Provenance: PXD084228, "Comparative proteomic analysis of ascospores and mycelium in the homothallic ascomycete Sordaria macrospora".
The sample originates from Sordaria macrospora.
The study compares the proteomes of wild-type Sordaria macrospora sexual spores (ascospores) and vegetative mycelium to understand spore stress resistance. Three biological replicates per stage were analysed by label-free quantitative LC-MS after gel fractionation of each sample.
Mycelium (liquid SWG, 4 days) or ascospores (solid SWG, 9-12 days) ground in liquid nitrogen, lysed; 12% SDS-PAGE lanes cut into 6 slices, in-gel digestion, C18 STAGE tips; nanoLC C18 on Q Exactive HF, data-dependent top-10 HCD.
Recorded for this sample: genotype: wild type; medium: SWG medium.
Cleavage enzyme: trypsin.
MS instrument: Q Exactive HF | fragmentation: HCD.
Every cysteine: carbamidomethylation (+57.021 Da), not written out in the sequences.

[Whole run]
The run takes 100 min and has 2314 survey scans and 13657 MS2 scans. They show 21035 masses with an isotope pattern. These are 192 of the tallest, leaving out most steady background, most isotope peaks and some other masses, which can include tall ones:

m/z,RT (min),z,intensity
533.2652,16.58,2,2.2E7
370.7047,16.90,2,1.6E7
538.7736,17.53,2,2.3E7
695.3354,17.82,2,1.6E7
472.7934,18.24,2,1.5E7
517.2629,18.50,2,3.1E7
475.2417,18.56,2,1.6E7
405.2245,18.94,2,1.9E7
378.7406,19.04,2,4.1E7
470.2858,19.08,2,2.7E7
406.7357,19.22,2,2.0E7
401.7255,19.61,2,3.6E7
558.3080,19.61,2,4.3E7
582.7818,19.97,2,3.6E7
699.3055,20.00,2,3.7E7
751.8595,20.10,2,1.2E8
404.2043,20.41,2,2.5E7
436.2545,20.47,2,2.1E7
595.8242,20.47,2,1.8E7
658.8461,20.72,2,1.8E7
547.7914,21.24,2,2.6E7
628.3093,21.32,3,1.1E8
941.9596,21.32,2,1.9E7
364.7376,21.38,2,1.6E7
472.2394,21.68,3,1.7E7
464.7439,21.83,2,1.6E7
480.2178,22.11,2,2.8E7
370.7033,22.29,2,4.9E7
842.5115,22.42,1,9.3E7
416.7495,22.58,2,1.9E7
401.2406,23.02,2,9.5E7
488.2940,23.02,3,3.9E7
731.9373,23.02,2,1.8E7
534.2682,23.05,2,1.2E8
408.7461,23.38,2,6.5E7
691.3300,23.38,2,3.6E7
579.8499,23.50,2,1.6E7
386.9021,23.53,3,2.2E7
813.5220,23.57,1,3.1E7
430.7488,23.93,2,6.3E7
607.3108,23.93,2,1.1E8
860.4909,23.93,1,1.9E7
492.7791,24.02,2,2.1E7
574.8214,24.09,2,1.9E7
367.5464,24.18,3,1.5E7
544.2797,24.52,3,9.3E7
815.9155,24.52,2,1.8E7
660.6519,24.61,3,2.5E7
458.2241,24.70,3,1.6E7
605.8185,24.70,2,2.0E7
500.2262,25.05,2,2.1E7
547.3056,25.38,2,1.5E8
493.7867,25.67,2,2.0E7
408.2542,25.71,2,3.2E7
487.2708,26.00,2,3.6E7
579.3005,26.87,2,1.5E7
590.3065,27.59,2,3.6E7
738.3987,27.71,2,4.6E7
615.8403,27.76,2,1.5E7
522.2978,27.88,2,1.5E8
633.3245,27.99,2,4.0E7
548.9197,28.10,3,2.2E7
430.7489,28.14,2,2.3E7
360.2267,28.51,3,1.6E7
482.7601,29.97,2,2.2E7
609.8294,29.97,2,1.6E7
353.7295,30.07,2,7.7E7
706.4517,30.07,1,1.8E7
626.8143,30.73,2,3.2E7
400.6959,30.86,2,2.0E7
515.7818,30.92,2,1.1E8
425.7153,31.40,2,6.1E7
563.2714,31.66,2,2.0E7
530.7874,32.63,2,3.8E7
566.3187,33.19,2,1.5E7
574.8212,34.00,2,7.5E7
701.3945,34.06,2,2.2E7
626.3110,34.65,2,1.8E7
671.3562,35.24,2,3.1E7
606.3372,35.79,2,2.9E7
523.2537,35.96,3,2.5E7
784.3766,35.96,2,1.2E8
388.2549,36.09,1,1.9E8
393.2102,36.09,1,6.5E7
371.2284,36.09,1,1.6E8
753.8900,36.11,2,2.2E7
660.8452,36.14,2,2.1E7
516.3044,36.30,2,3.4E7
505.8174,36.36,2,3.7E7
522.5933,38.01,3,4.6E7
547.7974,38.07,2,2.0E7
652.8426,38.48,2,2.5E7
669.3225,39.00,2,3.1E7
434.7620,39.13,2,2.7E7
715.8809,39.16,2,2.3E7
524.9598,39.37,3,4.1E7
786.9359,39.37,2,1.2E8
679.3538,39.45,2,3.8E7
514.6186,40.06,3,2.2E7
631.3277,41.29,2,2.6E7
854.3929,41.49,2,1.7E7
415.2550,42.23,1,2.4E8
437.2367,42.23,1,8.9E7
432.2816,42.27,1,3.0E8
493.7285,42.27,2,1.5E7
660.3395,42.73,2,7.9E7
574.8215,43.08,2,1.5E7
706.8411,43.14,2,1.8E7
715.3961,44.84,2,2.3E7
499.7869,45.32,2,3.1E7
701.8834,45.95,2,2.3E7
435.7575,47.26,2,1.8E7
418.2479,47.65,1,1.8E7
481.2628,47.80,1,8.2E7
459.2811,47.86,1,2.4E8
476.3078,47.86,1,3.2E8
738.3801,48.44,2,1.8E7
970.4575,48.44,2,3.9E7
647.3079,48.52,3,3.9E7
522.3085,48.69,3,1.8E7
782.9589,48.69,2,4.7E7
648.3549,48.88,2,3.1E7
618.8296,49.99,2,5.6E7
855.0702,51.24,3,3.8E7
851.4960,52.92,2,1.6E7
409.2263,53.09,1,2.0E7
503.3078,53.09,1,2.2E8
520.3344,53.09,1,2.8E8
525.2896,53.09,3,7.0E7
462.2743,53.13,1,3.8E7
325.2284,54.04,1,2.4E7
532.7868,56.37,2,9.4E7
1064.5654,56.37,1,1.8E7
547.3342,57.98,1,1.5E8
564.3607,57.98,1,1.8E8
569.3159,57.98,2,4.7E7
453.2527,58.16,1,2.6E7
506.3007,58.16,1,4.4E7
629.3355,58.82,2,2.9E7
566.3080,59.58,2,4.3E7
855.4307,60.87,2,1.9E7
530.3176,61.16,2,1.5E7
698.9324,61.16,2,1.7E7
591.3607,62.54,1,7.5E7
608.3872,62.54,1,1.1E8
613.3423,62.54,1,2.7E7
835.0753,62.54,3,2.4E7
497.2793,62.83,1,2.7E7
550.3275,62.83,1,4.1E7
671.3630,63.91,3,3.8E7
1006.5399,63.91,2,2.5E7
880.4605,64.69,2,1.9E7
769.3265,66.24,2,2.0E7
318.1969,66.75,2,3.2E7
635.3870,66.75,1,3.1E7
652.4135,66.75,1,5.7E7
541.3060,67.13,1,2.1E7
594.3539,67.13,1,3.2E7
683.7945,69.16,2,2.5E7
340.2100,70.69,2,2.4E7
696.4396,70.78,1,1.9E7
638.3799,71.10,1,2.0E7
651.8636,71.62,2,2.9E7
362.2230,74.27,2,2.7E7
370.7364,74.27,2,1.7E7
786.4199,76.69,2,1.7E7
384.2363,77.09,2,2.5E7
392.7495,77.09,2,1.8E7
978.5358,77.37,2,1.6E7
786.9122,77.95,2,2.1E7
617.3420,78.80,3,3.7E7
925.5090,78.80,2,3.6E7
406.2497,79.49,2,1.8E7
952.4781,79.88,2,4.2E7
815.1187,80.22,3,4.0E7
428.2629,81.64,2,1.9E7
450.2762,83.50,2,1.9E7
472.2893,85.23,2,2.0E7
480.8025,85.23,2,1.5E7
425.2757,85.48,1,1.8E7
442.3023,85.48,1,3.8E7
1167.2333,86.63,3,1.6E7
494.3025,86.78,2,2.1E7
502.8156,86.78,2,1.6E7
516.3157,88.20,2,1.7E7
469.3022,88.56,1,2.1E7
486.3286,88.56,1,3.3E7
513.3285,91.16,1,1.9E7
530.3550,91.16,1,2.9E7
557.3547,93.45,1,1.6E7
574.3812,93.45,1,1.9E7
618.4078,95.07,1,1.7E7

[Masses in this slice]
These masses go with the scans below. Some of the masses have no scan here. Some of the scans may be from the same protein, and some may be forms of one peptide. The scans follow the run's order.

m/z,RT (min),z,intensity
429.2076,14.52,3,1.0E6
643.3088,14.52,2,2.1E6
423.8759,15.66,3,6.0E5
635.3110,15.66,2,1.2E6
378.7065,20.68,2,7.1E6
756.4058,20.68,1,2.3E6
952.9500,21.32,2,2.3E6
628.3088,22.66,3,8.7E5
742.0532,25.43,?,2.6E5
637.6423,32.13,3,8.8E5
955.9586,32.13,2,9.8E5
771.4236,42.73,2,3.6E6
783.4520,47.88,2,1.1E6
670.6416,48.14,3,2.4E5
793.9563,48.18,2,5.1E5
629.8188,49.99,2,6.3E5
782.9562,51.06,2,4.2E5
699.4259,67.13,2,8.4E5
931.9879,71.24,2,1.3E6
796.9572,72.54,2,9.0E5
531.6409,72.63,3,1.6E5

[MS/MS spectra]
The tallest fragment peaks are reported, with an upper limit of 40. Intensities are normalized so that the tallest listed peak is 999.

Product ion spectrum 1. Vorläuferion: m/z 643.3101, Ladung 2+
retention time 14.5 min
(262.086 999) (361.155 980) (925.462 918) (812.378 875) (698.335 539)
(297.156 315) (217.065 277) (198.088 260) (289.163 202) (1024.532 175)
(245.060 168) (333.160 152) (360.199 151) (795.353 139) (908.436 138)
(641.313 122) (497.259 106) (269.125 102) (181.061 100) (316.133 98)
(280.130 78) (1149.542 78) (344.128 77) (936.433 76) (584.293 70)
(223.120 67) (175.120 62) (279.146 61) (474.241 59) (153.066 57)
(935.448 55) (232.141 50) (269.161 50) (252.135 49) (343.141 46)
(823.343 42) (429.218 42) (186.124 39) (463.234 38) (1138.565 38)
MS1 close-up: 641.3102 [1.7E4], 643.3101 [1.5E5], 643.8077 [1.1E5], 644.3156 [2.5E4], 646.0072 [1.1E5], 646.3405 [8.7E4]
Peak identities:
mz,ion
175.120,y1 +R
232.141,y2 +G
289.163,y3 +G
360.199,y4 +A
497.259,y5 +H
584.293,y6 +S
641.313,y7 +G
698.335,y8 +G
812.378,y9 +N
925.462,y10 +L
463.234,y10 2+
1024.532,y11 +V
1138.565,y12 +N
262.086,b2 +M[Oxidation]N
361.155,b3 +V
474.241,b4 +L
795.353,y9-NH3
908.436,y10-NH3
198.088,b2-CH4SO
245.060,b2-NH3
297.156,b3-CH4SO
343.141,b3-H2O
344.128,b3-NH3
333.160,a3
Call: M[Oxidation]NVLNGGSHAGGR
Match confidence: very strong, 99%

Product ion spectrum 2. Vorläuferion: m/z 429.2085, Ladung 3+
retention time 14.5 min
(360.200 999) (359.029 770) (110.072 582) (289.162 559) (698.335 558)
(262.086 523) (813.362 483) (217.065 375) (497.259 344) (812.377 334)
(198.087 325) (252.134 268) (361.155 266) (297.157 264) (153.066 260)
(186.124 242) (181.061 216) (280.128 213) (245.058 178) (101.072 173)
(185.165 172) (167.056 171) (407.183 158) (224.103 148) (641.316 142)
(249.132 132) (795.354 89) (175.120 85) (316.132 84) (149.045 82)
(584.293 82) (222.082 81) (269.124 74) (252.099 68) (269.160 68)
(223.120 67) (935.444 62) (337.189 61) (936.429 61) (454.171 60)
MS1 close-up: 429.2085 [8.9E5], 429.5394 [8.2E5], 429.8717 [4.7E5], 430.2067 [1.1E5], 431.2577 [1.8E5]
Same neutral mass as scan 1, at another charge and at about the same time. Shared peaks include that scan's y1, y3, y4, y5, y6, y7, y8 and y9.
Peak identities:
mz,ion
175.120,y1 +R
289.162,y3 +GG
360.200,y4 +A
497.259,y5 +H
249.132,y5 2+
584.293,y6 +S
641.316,y7 +G
698.335,y8 +G
812.377,y9 +N
262.086,b2 +M[Oxidation]N
361.155,b3 +V
795.354,y9-NH3
198.087,b2-CH4SO
245.058,b2-NH3
297.157,b3-CH4SO
110.072,imm. H
Call: M[Oxidation]NVLNGGSHAGGR
Match confidence: very strong, 99%

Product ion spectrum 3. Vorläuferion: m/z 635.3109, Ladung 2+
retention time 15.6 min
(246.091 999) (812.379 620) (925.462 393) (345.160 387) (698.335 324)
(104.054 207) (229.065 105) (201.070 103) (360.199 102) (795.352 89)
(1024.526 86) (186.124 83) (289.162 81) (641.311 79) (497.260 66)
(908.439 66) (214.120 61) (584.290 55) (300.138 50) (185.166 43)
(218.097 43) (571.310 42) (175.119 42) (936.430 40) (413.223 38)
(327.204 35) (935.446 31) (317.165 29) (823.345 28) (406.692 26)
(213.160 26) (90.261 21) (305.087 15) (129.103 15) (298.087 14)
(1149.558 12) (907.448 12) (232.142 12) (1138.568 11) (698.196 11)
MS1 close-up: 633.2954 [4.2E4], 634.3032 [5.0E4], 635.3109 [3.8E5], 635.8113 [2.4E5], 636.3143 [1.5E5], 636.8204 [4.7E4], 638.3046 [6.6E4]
Compared with scan 2, this peptide measures about 16.00 Da lighter. The peaks in common include scan 2's y1, y3, y4, y5, y6, y7, y8 and y9. Shifted by that mass: scan 2's b2 to 246.091, b3 to 345.160.
Peak identities:
mz,ion
175.119,y1 +R
232.142,y2 +G
289.162,y3 +G
360.199,y4 +A
497.260,y5 +H
584.290,y6 +S
641.311,y7 +G
698.335,y8 +G
812.379,y9 +N
406.692,y9 2+
925.462,y10 +L
1024.526,y11 +V
1138.568,y12 +N
246.091,b2 +MN
345.160,b3 +V
795.352,y9-NH3
907.448,y10-H2O
908.439,y10-NH3
229.065,b2-NH3
218.097,a2
317.165,a3
185.166,int VL-CO
186.124,int NV-CO
213.160,int VL
214.120,int NV
327.204,int NVL
104.054,imm. M
Call: MNVLNGGSHAGGR
Match confidence: very strong, 99%

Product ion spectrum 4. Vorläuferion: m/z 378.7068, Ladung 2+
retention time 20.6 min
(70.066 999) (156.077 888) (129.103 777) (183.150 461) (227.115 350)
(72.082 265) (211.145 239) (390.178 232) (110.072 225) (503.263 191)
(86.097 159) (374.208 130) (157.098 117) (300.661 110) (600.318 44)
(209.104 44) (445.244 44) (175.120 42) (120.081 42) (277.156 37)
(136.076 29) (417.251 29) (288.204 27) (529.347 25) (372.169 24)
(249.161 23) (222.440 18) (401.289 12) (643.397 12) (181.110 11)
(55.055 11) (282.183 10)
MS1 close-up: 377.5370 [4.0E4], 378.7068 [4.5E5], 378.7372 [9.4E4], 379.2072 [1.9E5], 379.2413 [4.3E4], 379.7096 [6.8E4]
Peak identities:
mz,ion
156.077,y1 +H
227.115,y2 +A
390.178,y3 +Y
503.263,y4 +L
600.318,y5 +P
300.661,y5 2+
157.098,b2 +GV
209.104,y2-H2O
372.169,y3-H2O
129.103,a2
183.150,int PL-CO
211.145,int PL
249.161,int LY-CO
277.156,int LY
374.208,int PLY
445.244,int PLYA
70.066,imm. P
72.082,imm. V
86.097,imm. L/I
110.072,imm. H
136.076,imm. Y
Call: GVPLYAH
Match confidence: very strong, 98%

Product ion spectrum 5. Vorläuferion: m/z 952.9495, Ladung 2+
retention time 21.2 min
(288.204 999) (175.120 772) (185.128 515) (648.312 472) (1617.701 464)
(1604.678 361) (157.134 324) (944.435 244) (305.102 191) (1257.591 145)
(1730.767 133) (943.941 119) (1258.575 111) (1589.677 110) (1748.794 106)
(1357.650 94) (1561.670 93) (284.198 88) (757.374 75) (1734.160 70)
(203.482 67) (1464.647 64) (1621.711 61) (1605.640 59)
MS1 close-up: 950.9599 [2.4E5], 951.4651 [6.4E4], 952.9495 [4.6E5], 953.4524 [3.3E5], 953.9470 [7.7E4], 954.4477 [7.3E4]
Peak identities:
mz,ion
175.120,y1 +R
288.204,y2 +L
648.312,y5 +ACE
1621.711,y15
185.128,b2 +AI
284.198,b3 +V
1257.591,b13
1617.701,b16 +ACE
1730.767,b17 +L
1604.678,y15-NH3
157.134,a2
943.941,precursor-H2O 2+
944.435,precursor-NH3 2+
Call: AIVPSGASTGQHEACELR with a sodium ion in place of a proton (+21.982 Da) (unlocalised)
Match confidence: weak, 40%

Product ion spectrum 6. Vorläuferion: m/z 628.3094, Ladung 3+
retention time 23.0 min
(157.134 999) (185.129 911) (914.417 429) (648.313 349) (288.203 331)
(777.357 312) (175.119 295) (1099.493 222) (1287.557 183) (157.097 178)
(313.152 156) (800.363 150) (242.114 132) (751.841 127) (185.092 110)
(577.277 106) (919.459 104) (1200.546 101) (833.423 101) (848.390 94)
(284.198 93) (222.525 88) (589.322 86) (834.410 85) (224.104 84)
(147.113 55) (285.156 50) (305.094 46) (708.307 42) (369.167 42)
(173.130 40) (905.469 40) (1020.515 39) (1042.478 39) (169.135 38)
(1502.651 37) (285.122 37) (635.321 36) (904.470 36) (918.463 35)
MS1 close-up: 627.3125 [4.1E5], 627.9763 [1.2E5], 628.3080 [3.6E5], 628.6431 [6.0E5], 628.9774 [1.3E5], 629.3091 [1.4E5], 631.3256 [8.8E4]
Peak identities:
mz,ion
175.119,y1 +R
288.203,y2 +L
577.277,y4 +CE
648.313,y5 +A
777.357,y6 +E
914.417,y7 +H
1042.478,y8 +Q
1099.493,y9 +G
1200.546,y10 +T
1502.651,y14
751.841,y14 2+
800.363,y15 2+ +P
185.129,b2 +AI
284.198,b3 +V
157.134,a2
157.097,int PS-CO
185.092,int PS
224.104,int PSG-H2O
242.114,int PSG
313.152,int PSGA
Call: AIVPSGASTGQHEACELR
Match confidence: very strong, 99%

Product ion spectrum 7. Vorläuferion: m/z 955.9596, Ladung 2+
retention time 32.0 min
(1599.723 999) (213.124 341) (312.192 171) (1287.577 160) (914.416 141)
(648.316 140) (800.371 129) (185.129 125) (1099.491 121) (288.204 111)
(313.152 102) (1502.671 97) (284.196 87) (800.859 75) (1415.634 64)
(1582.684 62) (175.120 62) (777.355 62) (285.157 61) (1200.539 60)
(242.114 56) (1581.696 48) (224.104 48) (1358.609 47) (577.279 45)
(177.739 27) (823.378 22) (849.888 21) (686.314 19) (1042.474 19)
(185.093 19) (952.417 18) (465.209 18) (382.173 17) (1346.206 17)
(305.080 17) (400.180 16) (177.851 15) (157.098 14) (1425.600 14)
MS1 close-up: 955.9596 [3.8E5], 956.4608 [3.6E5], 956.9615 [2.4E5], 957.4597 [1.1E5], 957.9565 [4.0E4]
Compared with scan 6, this peptide measures about 28.00 Da heavier. Shared peaks include scan 6's y5, y6, y7, y8, y9, y10, y14 and y15 2+. Moved by the same mass: that scan's b2 to 213.124, b3 to 312.192.
Peak identities:
mz,ion
175.120,y1 +R
288.204,y2 +L
577.279,y4 +CE
648.316,y5 +A
777.355,y6 +E
914.416,y7 +H
1042.474,y8 +Q
1099.491,y9 +G
1200.539,y10 +T
1287.577,y11 +S
1358.609,y12 +A
1415.634,y13 +G
1502.671,y14 +S
1599.723,y15 +P
800.371,y15 2+
213.124,b2 +[Formyl]-AI
312.192,b3 +V
1581.696,y15-H2O
1582.684,y15-NH3
185.129,a2
284.196,a3
157.098,int PS-CO
185.093,int PS
224.104,int PSG-H2O
242.114,int PSG
313.152,int PSGA
Call: [Formyl]-AIVPSGASTGQHEACELR
Match confidence: strong, 85%

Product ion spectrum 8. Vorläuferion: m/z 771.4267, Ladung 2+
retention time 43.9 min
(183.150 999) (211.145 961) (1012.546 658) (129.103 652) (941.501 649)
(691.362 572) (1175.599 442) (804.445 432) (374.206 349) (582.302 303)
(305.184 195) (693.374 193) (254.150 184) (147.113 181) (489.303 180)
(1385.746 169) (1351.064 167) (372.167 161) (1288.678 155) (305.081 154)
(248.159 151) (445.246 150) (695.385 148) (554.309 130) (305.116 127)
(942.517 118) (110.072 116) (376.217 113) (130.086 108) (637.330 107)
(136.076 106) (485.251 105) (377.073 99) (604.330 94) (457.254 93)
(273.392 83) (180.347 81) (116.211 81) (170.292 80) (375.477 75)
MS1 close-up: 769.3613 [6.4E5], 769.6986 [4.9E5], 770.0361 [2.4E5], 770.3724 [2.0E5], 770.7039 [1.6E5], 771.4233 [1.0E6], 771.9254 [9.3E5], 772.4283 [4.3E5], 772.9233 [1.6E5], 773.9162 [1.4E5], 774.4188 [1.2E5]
Relative to scan 4, this peptide measures about 785.44 Da heavier. Moved by the same mass: that scan's y1 to 941.501 (y9 here), y2 to 1012.546 (y10 here), y3 to 1175.599 (y11 here), y4 to 1288.678 (y12 here), y5 to 1385.746 (y13 here).
Peak identities:
mz,ion
147.113,y1 +K
248.159,y2 +T
305.184,y3 +G
376.217,y4 +A
489.303,y5 +L
604.330,y6 +D
691.362,y7 +S
804.445,y8 +I
941.501,y9 +H
1012.546,y10 +A
1175.599,y11 +Y
1288.678,y12 +L
1385.746,y13 +P
693.374,y13 2+
254.150,b3 +GVP
130.086,y1-NH3
129.103,a2
183.150,int PL-CO
211.145,int PL
372.167,int YAH
374.206,int PLY
445.246,int PLYA
485.251,int LYAH
582.302,int PLYAH
695.385,int PLYAHI
110.072,imm. H
136.076,imm. Y
Call: GVPLYAHISDLAGTK
Match confidence: very strong, 99%

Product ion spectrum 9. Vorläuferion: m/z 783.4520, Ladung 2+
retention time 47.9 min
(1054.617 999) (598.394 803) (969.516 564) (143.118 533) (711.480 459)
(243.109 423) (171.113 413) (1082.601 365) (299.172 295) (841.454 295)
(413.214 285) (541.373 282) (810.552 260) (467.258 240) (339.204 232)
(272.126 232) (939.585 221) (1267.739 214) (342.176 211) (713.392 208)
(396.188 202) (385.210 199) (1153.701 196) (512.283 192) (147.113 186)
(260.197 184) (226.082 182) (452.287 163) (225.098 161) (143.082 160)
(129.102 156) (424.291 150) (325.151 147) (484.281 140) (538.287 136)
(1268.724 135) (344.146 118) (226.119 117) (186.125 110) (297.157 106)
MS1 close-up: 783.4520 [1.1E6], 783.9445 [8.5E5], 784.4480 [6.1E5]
Peak identities:
mz,ion
147.113,y1 +K
260.197,y2 +I
541.373,y5 +PAL
598.394,y6 +G
711.480,y7 +I
810.552,y8 +V
939.585,y9 +E
1054.617,y10 +N[Deamidated]
1153.701,y11 +V
1267.739,y12 +N
171.113,b2 +AV
299.172,b3 +Q
413.214,b4 +N
512.283,b5 +V
129.102,y1-H2O
396.188,b4-NH3
143.118,a2
226.119,int GPA
243.109,int QN
339.204,int IGPA
342.176,int VQN
344.146,int VN[Deamidated]E
Call: AVQNVN[Deamidated]EVIGPALIK
Match confidence: very strong, 99%

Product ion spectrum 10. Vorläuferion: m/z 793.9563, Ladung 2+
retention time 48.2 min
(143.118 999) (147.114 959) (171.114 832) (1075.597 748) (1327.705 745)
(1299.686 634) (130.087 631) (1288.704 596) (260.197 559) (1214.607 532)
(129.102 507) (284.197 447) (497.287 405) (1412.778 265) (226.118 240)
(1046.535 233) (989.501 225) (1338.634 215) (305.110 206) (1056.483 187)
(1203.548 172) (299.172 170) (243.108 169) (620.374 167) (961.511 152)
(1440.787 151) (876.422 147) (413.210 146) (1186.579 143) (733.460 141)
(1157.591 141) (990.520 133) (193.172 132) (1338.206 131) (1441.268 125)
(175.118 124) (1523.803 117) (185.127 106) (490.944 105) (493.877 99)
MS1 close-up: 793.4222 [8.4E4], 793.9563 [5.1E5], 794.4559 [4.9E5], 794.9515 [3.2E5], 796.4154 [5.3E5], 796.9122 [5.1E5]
Relative to scan 9, this peptide measures about 21.01 Da heavier. Recurring here: scan 9's b2, b3, b4, y1 and y2.
Peak identities:
mz,ion
147.114,y1 +K
260.197,y2 +I
1075.597,y10
1288.704,y12 +NV
171.114,b2 +AV
299.172,b3 +Q
413.210,b4 +N
876.422,b8
989.501,b9 +I
1046.535,b10 +G
1214.607,b12 +PA
1327.705,b13 +L
1440.787,b14 +I
129.102,y1-H2O
130.087,y1-NH3
143.118,a2
961.511,a9
185.127,int AL
226.118,int GPA
243.108,int QN
Call: AVQNVNEVIGPALIK + a sodium ion in place of a proton (+21.982 Da) (site open)
Match confidence: strong, 90%

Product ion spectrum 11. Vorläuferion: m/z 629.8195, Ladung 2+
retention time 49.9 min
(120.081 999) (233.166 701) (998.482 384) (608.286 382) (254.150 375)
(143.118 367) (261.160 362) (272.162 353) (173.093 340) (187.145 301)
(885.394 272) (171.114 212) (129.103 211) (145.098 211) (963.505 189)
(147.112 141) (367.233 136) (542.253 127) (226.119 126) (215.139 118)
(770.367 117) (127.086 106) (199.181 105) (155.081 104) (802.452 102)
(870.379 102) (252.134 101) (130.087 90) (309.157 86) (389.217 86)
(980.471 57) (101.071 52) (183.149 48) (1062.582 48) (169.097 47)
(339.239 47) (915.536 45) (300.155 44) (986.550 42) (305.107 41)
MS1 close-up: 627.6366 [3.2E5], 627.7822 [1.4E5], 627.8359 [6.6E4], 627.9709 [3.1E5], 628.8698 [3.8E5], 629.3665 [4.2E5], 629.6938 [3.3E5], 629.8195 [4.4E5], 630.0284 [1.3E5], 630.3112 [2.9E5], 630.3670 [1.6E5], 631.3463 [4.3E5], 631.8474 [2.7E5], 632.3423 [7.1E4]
Peak identities:
mz,ion
147.112,y1 +K
770.367,y7
885.394,y8 +D
261.160,b2 +FL
998.482,b9
129.103,y1-H2O
130.087,y1-NH3
980.471,b9-H2O
233.166,a2
120.081,imm. F
Call: FLIDLDGTTNK plus a sodium ion in place of a proton (+21.982 Da), site not determined
Match confidence: strong, 90%

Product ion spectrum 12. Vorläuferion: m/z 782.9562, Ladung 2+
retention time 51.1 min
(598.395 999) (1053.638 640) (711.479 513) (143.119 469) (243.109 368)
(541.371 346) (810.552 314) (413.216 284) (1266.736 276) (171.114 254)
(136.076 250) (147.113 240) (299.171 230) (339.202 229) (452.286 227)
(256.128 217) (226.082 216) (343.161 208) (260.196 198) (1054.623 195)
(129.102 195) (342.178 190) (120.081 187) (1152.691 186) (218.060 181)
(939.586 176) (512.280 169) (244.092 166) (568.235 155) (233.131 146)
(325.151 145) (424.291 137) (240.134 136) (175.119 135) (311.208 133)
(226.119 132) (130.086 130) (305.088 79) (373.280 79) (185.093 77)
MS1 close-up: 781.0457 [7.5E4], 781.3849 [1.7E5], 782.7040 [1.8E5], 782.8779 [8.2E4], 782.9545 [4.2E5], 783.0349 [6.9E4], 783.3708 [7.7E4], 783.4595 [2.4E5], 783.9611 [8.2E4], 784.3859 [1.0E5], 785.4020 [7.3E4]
Compared with scan 9, this peptide measures about 0.99 Da lighter. Recurring here: scan 9's b5, y1, y2, y5, y6, y7, y8 and y9. Shifted by that mass: scan 9's y10 to 1053.638, y11 to 1152.691, y12 to 1266.736.
Peak identities:
mz,ion
147.113,y1 +K
260.196,y2 +I
373.280,y3 +L
541.371,y5 +PA
598.395,y6 +G
711.479,y7 +I
810.552,y8 +V
939.586,y9 +E
1053.638,y10 +N
1152.691,y11 +V
1266.736,y12 +N
171.114,b2 +AV
299.171,b3 +Q
413.216,b4 +N
512.280,b5 +V
129.102,y1-H2O
130.086,y1-NH3
143.119,a2
226.082,int NE-H2O
226.119,int GPA
243.109,int QN
244.092,int NE
325.151,int VNE-H2O
339.202,int IGPA
342.178,int VQN
343.161,int VNE
Call: AVQNVNEVIGPALIK
Match confidence: very strong, 99%

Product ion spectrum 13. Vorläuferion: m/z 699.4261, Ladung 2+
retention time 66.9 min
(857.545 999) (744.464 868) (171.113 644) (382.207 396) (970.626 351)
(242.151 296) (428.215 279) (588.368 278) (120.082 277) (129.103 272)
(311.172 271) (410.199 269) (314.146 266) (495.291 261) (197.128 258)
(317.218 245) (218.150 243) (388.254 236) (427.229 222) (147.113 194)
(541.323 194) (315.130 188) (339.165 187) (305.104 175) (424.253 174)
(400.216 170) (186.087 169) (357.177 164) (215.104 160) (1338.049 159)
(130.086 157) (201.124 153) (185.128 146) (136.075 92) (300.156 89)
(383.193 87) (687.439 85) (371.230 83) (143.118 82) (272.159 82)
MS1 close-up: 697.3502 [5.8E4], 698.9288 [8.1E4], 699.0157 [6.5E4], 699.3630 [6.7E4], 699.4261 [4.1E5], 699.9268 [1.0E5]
Peak identities:
mz,ion
147.113,y1 +K
218.150,y2 +A
317.218,y3 +V
388.254,y4 +A
588.368,y6 +SL
687.439,y7 +V
744.464,y8 +G
857.545,y9 +L
970.626,y10 +I
171.113,b2 +LG
242.151,b3 +A
357.177,b4 +N[Deamidated]
428.215,b5 +A
129.103,y1-H2O
130.086,y1-NH3
201.124,y2-NH3
371.230,y4-NH3
339.165,b4-H2O
410.199,b5-H2O
143.118,a2
400.216,a5
185.128,int AI
272.159,int SLA
300.156,int N[Deamidated]AI
315.130,int GAN[Deamidated]A
Call: LGAN[Deamidated]AILGVSLAVAK
Match confidence: strong, 95%

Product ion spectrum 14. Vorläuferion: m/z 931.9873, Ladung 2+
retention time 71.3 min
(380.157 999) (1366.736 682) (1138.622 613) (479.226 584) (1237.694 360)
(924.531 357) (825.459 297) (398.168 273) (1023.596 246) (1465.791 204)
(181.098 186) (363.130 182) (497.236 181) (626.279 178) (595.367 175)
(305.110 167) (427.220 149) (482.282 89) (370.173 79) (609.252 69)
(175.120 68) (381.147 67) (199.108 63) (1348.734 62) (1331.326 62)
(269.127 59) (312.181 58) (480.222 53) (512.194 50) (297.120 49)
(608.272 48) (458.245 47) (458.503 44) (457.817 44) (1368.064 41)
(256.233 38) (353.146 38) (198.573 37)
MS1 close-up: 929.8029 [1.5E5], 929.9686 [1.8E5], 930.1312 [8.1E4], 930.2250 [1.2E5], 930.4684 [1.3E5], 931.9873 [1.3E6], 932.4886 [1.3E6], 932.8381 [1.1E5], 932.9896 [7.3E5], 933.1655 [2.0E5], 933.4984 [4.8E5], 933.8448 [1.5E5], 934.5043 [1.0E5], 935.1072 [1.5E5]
Peak identities:
mz,ion
175.120,y1 +R
312.181,y2 +H
482.282,y4 +GL
595.367,y5 +L
825.459,y7 +TE
924.531,y8 +V
1023.596,y9 +V
1138.622,y10 +D
1237.694,y11 +V
1366.736,y12 +E
1465.791,y13 +V
297.120,b3 +[Formyl]-GNP
398.168,b4 +T
497.236,b5 +V
626.279,b6 +E
1348.734,y12-H2O
380.157,b4-H2O
479.226,b5-H2O
608.272,b6-H2O
609.252,b6-NH3
269.127,a3
370.173,a4
181.098,int PT-H2O
199.108,int PT
427.220,int PTVE
Call: [Formyl]-GNPTVEVDVVTELGLHR
Match confidence: strong, 90%

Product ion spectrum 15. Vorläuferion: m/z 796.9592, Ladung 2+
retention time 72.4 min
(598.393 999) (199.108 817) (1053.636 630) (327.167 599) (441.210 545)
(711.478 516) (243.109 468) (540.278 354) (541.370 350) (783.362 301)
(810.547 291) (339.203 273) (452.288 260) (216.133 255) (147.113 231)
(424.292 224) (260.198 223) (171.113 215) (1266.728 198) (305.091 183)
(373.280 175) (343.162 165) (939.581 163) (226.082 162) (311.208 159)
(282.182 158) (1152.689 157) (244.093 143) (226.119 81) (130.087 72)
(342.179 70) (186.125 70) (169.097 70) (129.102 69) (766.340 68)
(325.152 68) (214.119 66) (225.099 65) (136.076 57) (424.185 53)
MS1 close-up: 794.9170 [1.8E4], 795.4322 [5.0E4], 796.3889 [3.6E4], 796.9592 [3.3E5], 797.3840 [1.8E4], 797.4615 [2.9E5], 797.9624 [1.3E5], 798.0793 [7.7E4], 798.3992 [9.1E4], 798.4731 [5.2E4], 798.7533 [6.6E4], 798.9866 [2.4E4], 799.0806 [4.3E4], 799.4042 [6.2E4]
Compared with scan 12, this peptide measures about 28.01 Da heavier. Shared peaks include that scan's y5, y6, y7, y8, y9, y10, y11 and y12. Moved by the same mass: that scan's b5 to 540.278.
Peak identities:
mz,ion
147.113,y1 +K
260.198,y2 +I
373.280,y3 +L
541.370,y5 +PA
598.393,y6 +G
711.478,y7 +I
810.547,y8 +V
939.581,y9 +E
1053.636,y10 +N
1152.689,y11 +V
1266.728,y12 +N
199.108,b2 +[Formyl]-AV
327.167,b3 +Q
441.210,b4 +N
540.278,b5 +V
783.362,b7 +NE
129.102,y1-H2O
130.087,y1-NH3
424.185,b4-NH3
766.340,b7-NH3
171.113,a2
169.097,int PA
186.125,int NV-CO
214.119,int NV
226.082,int NE-H2O
226.119,int GPA
243.109,int QN
244.093,int NE
282.182,int PAL
325.152,int VNE-H2O
339.203,int IGPA
342.179,int VQN
343.162,int VNE
Call: [Formyl]-AVQNVNEVIGPALIK
Match confidence: strong, 85%

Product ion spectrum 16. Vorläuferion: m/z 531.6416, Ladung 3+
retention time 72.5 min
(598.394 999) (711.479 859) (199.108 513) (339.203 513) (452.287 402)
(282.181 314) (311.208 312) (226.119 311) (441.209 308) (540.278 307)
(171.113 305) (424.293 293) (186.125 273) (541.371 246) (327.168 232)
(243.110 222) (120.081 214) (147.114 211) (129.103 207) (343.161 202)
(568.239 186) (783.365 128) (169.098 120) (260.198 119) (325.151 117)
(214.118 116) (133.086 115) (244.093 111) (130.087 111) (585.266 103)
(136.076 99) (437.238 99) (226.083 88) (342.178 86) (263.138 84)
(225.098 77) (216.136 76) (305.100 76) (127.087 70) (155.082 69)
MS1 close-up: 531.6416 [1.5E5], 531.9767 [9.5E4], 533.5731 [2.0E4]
Same neutral mass as scan 15, in a different charge state and at about the same time. The peaks in common include scan 15's b4, b5, b7, y1, y2, y5, y6 and y7.
Peak identities:
mz,ion
147.114,y1 +K
260.198,y2 +I
541.371,y5 +PAL
598.394,y6 +G
711.479,y7 +I
199.108,b2 +[Formyl]-AV
327.168,b3 +Q
441.209,b4 +N
540.278,b5 +V
783.365,b7 +NE
129.103,y1-H2O
130.087,y1-NH3
171.113,a2
127.087,int GP-CO
155.082,int GP
169.098,int PA
186.125,int NV-CO
214.118,int NV
226.083,int NE-H2O
226.119,int GPA
243.110,int QN
244.093,int NE
282.181,int PAL
325.151,int VNE-H2O
339.203,int IGPA
342.178,int VQN
343.161,int VNE
Call: [Formyl]-AVQNVNEVIGPALIK
Match confidence: strong, 85%

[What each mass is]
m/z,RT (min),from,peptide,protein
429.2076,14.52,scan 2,M[Oxidation]NVLNGGSHAGGR,Enolase (A0A8S8ZQ61)
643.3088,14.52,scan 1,M[Oxidation]NVLNGGSHAGGR,Enolase (A0A8S8ZQ61)
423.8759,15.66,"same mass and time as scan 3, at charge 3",MNVLNGGSHAGGR,Enolase (A0A8S8ZQ61)
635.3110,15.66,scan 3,MNVLNGGSHAGGR,Enolase (A0A8S8ZQ61)
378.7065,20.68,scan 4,GVPLYAH,Enolase (A0A8S8ZQ61)
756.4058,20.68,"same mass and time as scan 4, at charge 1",GVPLYAH,Enolase (A0A8S8ZQ61)
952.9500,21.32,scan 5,AIVPSGASTGQHEACELR + a sodium ion in place of a proton (+21.982 Da) (site open) (only a guess),"Enolase (A0A8S8ZQ61), if the peptide is right"
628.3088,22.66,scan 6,AIVPSGASTGQHEACELR,Enolase (A0A8S8ZQ61)
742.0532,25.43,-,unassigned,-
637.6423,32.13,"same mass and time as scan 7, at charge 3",[Formyl]-AIVPSGASTGQHEACELR,Enolase (A0A8S8ZQ61)
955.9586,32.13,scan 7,[Formyl]-AIVPSGASTGQHEACELR,Enolase (A0A8S8ZQ61)
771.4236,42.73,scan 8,GVPLYAHISDLAGTK,Enolase (A0A8S8ZQ61)
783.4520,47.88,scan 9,AVQNVN[Deamidated]EVIGPALIK,Enolase (A0A8S8ZQ61)
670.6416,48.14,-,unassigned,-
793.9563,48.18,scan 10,"AVQNVNEVIGPALIK, carrying a sodium ion in place of a proton (+21.982 Da) at an undetermined site",Enolase (A0A8S8ZQ61)
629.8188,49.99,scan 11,"FLIDLDGTTNK plus a sodium ion in place of a proton (+21.982 Da), site not determined",Enolase (A0A8S8ZQ61)
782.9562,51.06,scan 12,AVQNVNEVIGPALIK,Enolase (A0A8S8ZQ61)
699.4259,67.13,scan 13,LGAN[Deamidated]AILGVSLAVAK,Enolase (A0A8S8ZQ61)
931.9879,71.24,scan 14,[Formyl]-GNPTVEVDVVTELGLHR,Enolase (A0A8S8ZQ61)
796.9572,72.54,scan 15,[Formyl]-AVQNVNEVIGPALIK,Enolase (A0A8S8ZQ61)
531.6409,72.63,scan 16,[Formyl]-AVQNVNEVIGPALIK,Enolase (A0A8S8ZQ61)

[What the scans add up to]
- Scans 1, 2, 3, 4, 6, 7, 8, 9, 10, 11, 12, 13, 14, 15 and 16: 8 peptides of Enolase (SMACR_00379, A0A8S8ZQ61). These scans cover residues 16-50, 65-79, 93-103, 106-120, 127-141 and 151-163 of its 438 residues. Scan 5 may belong here too.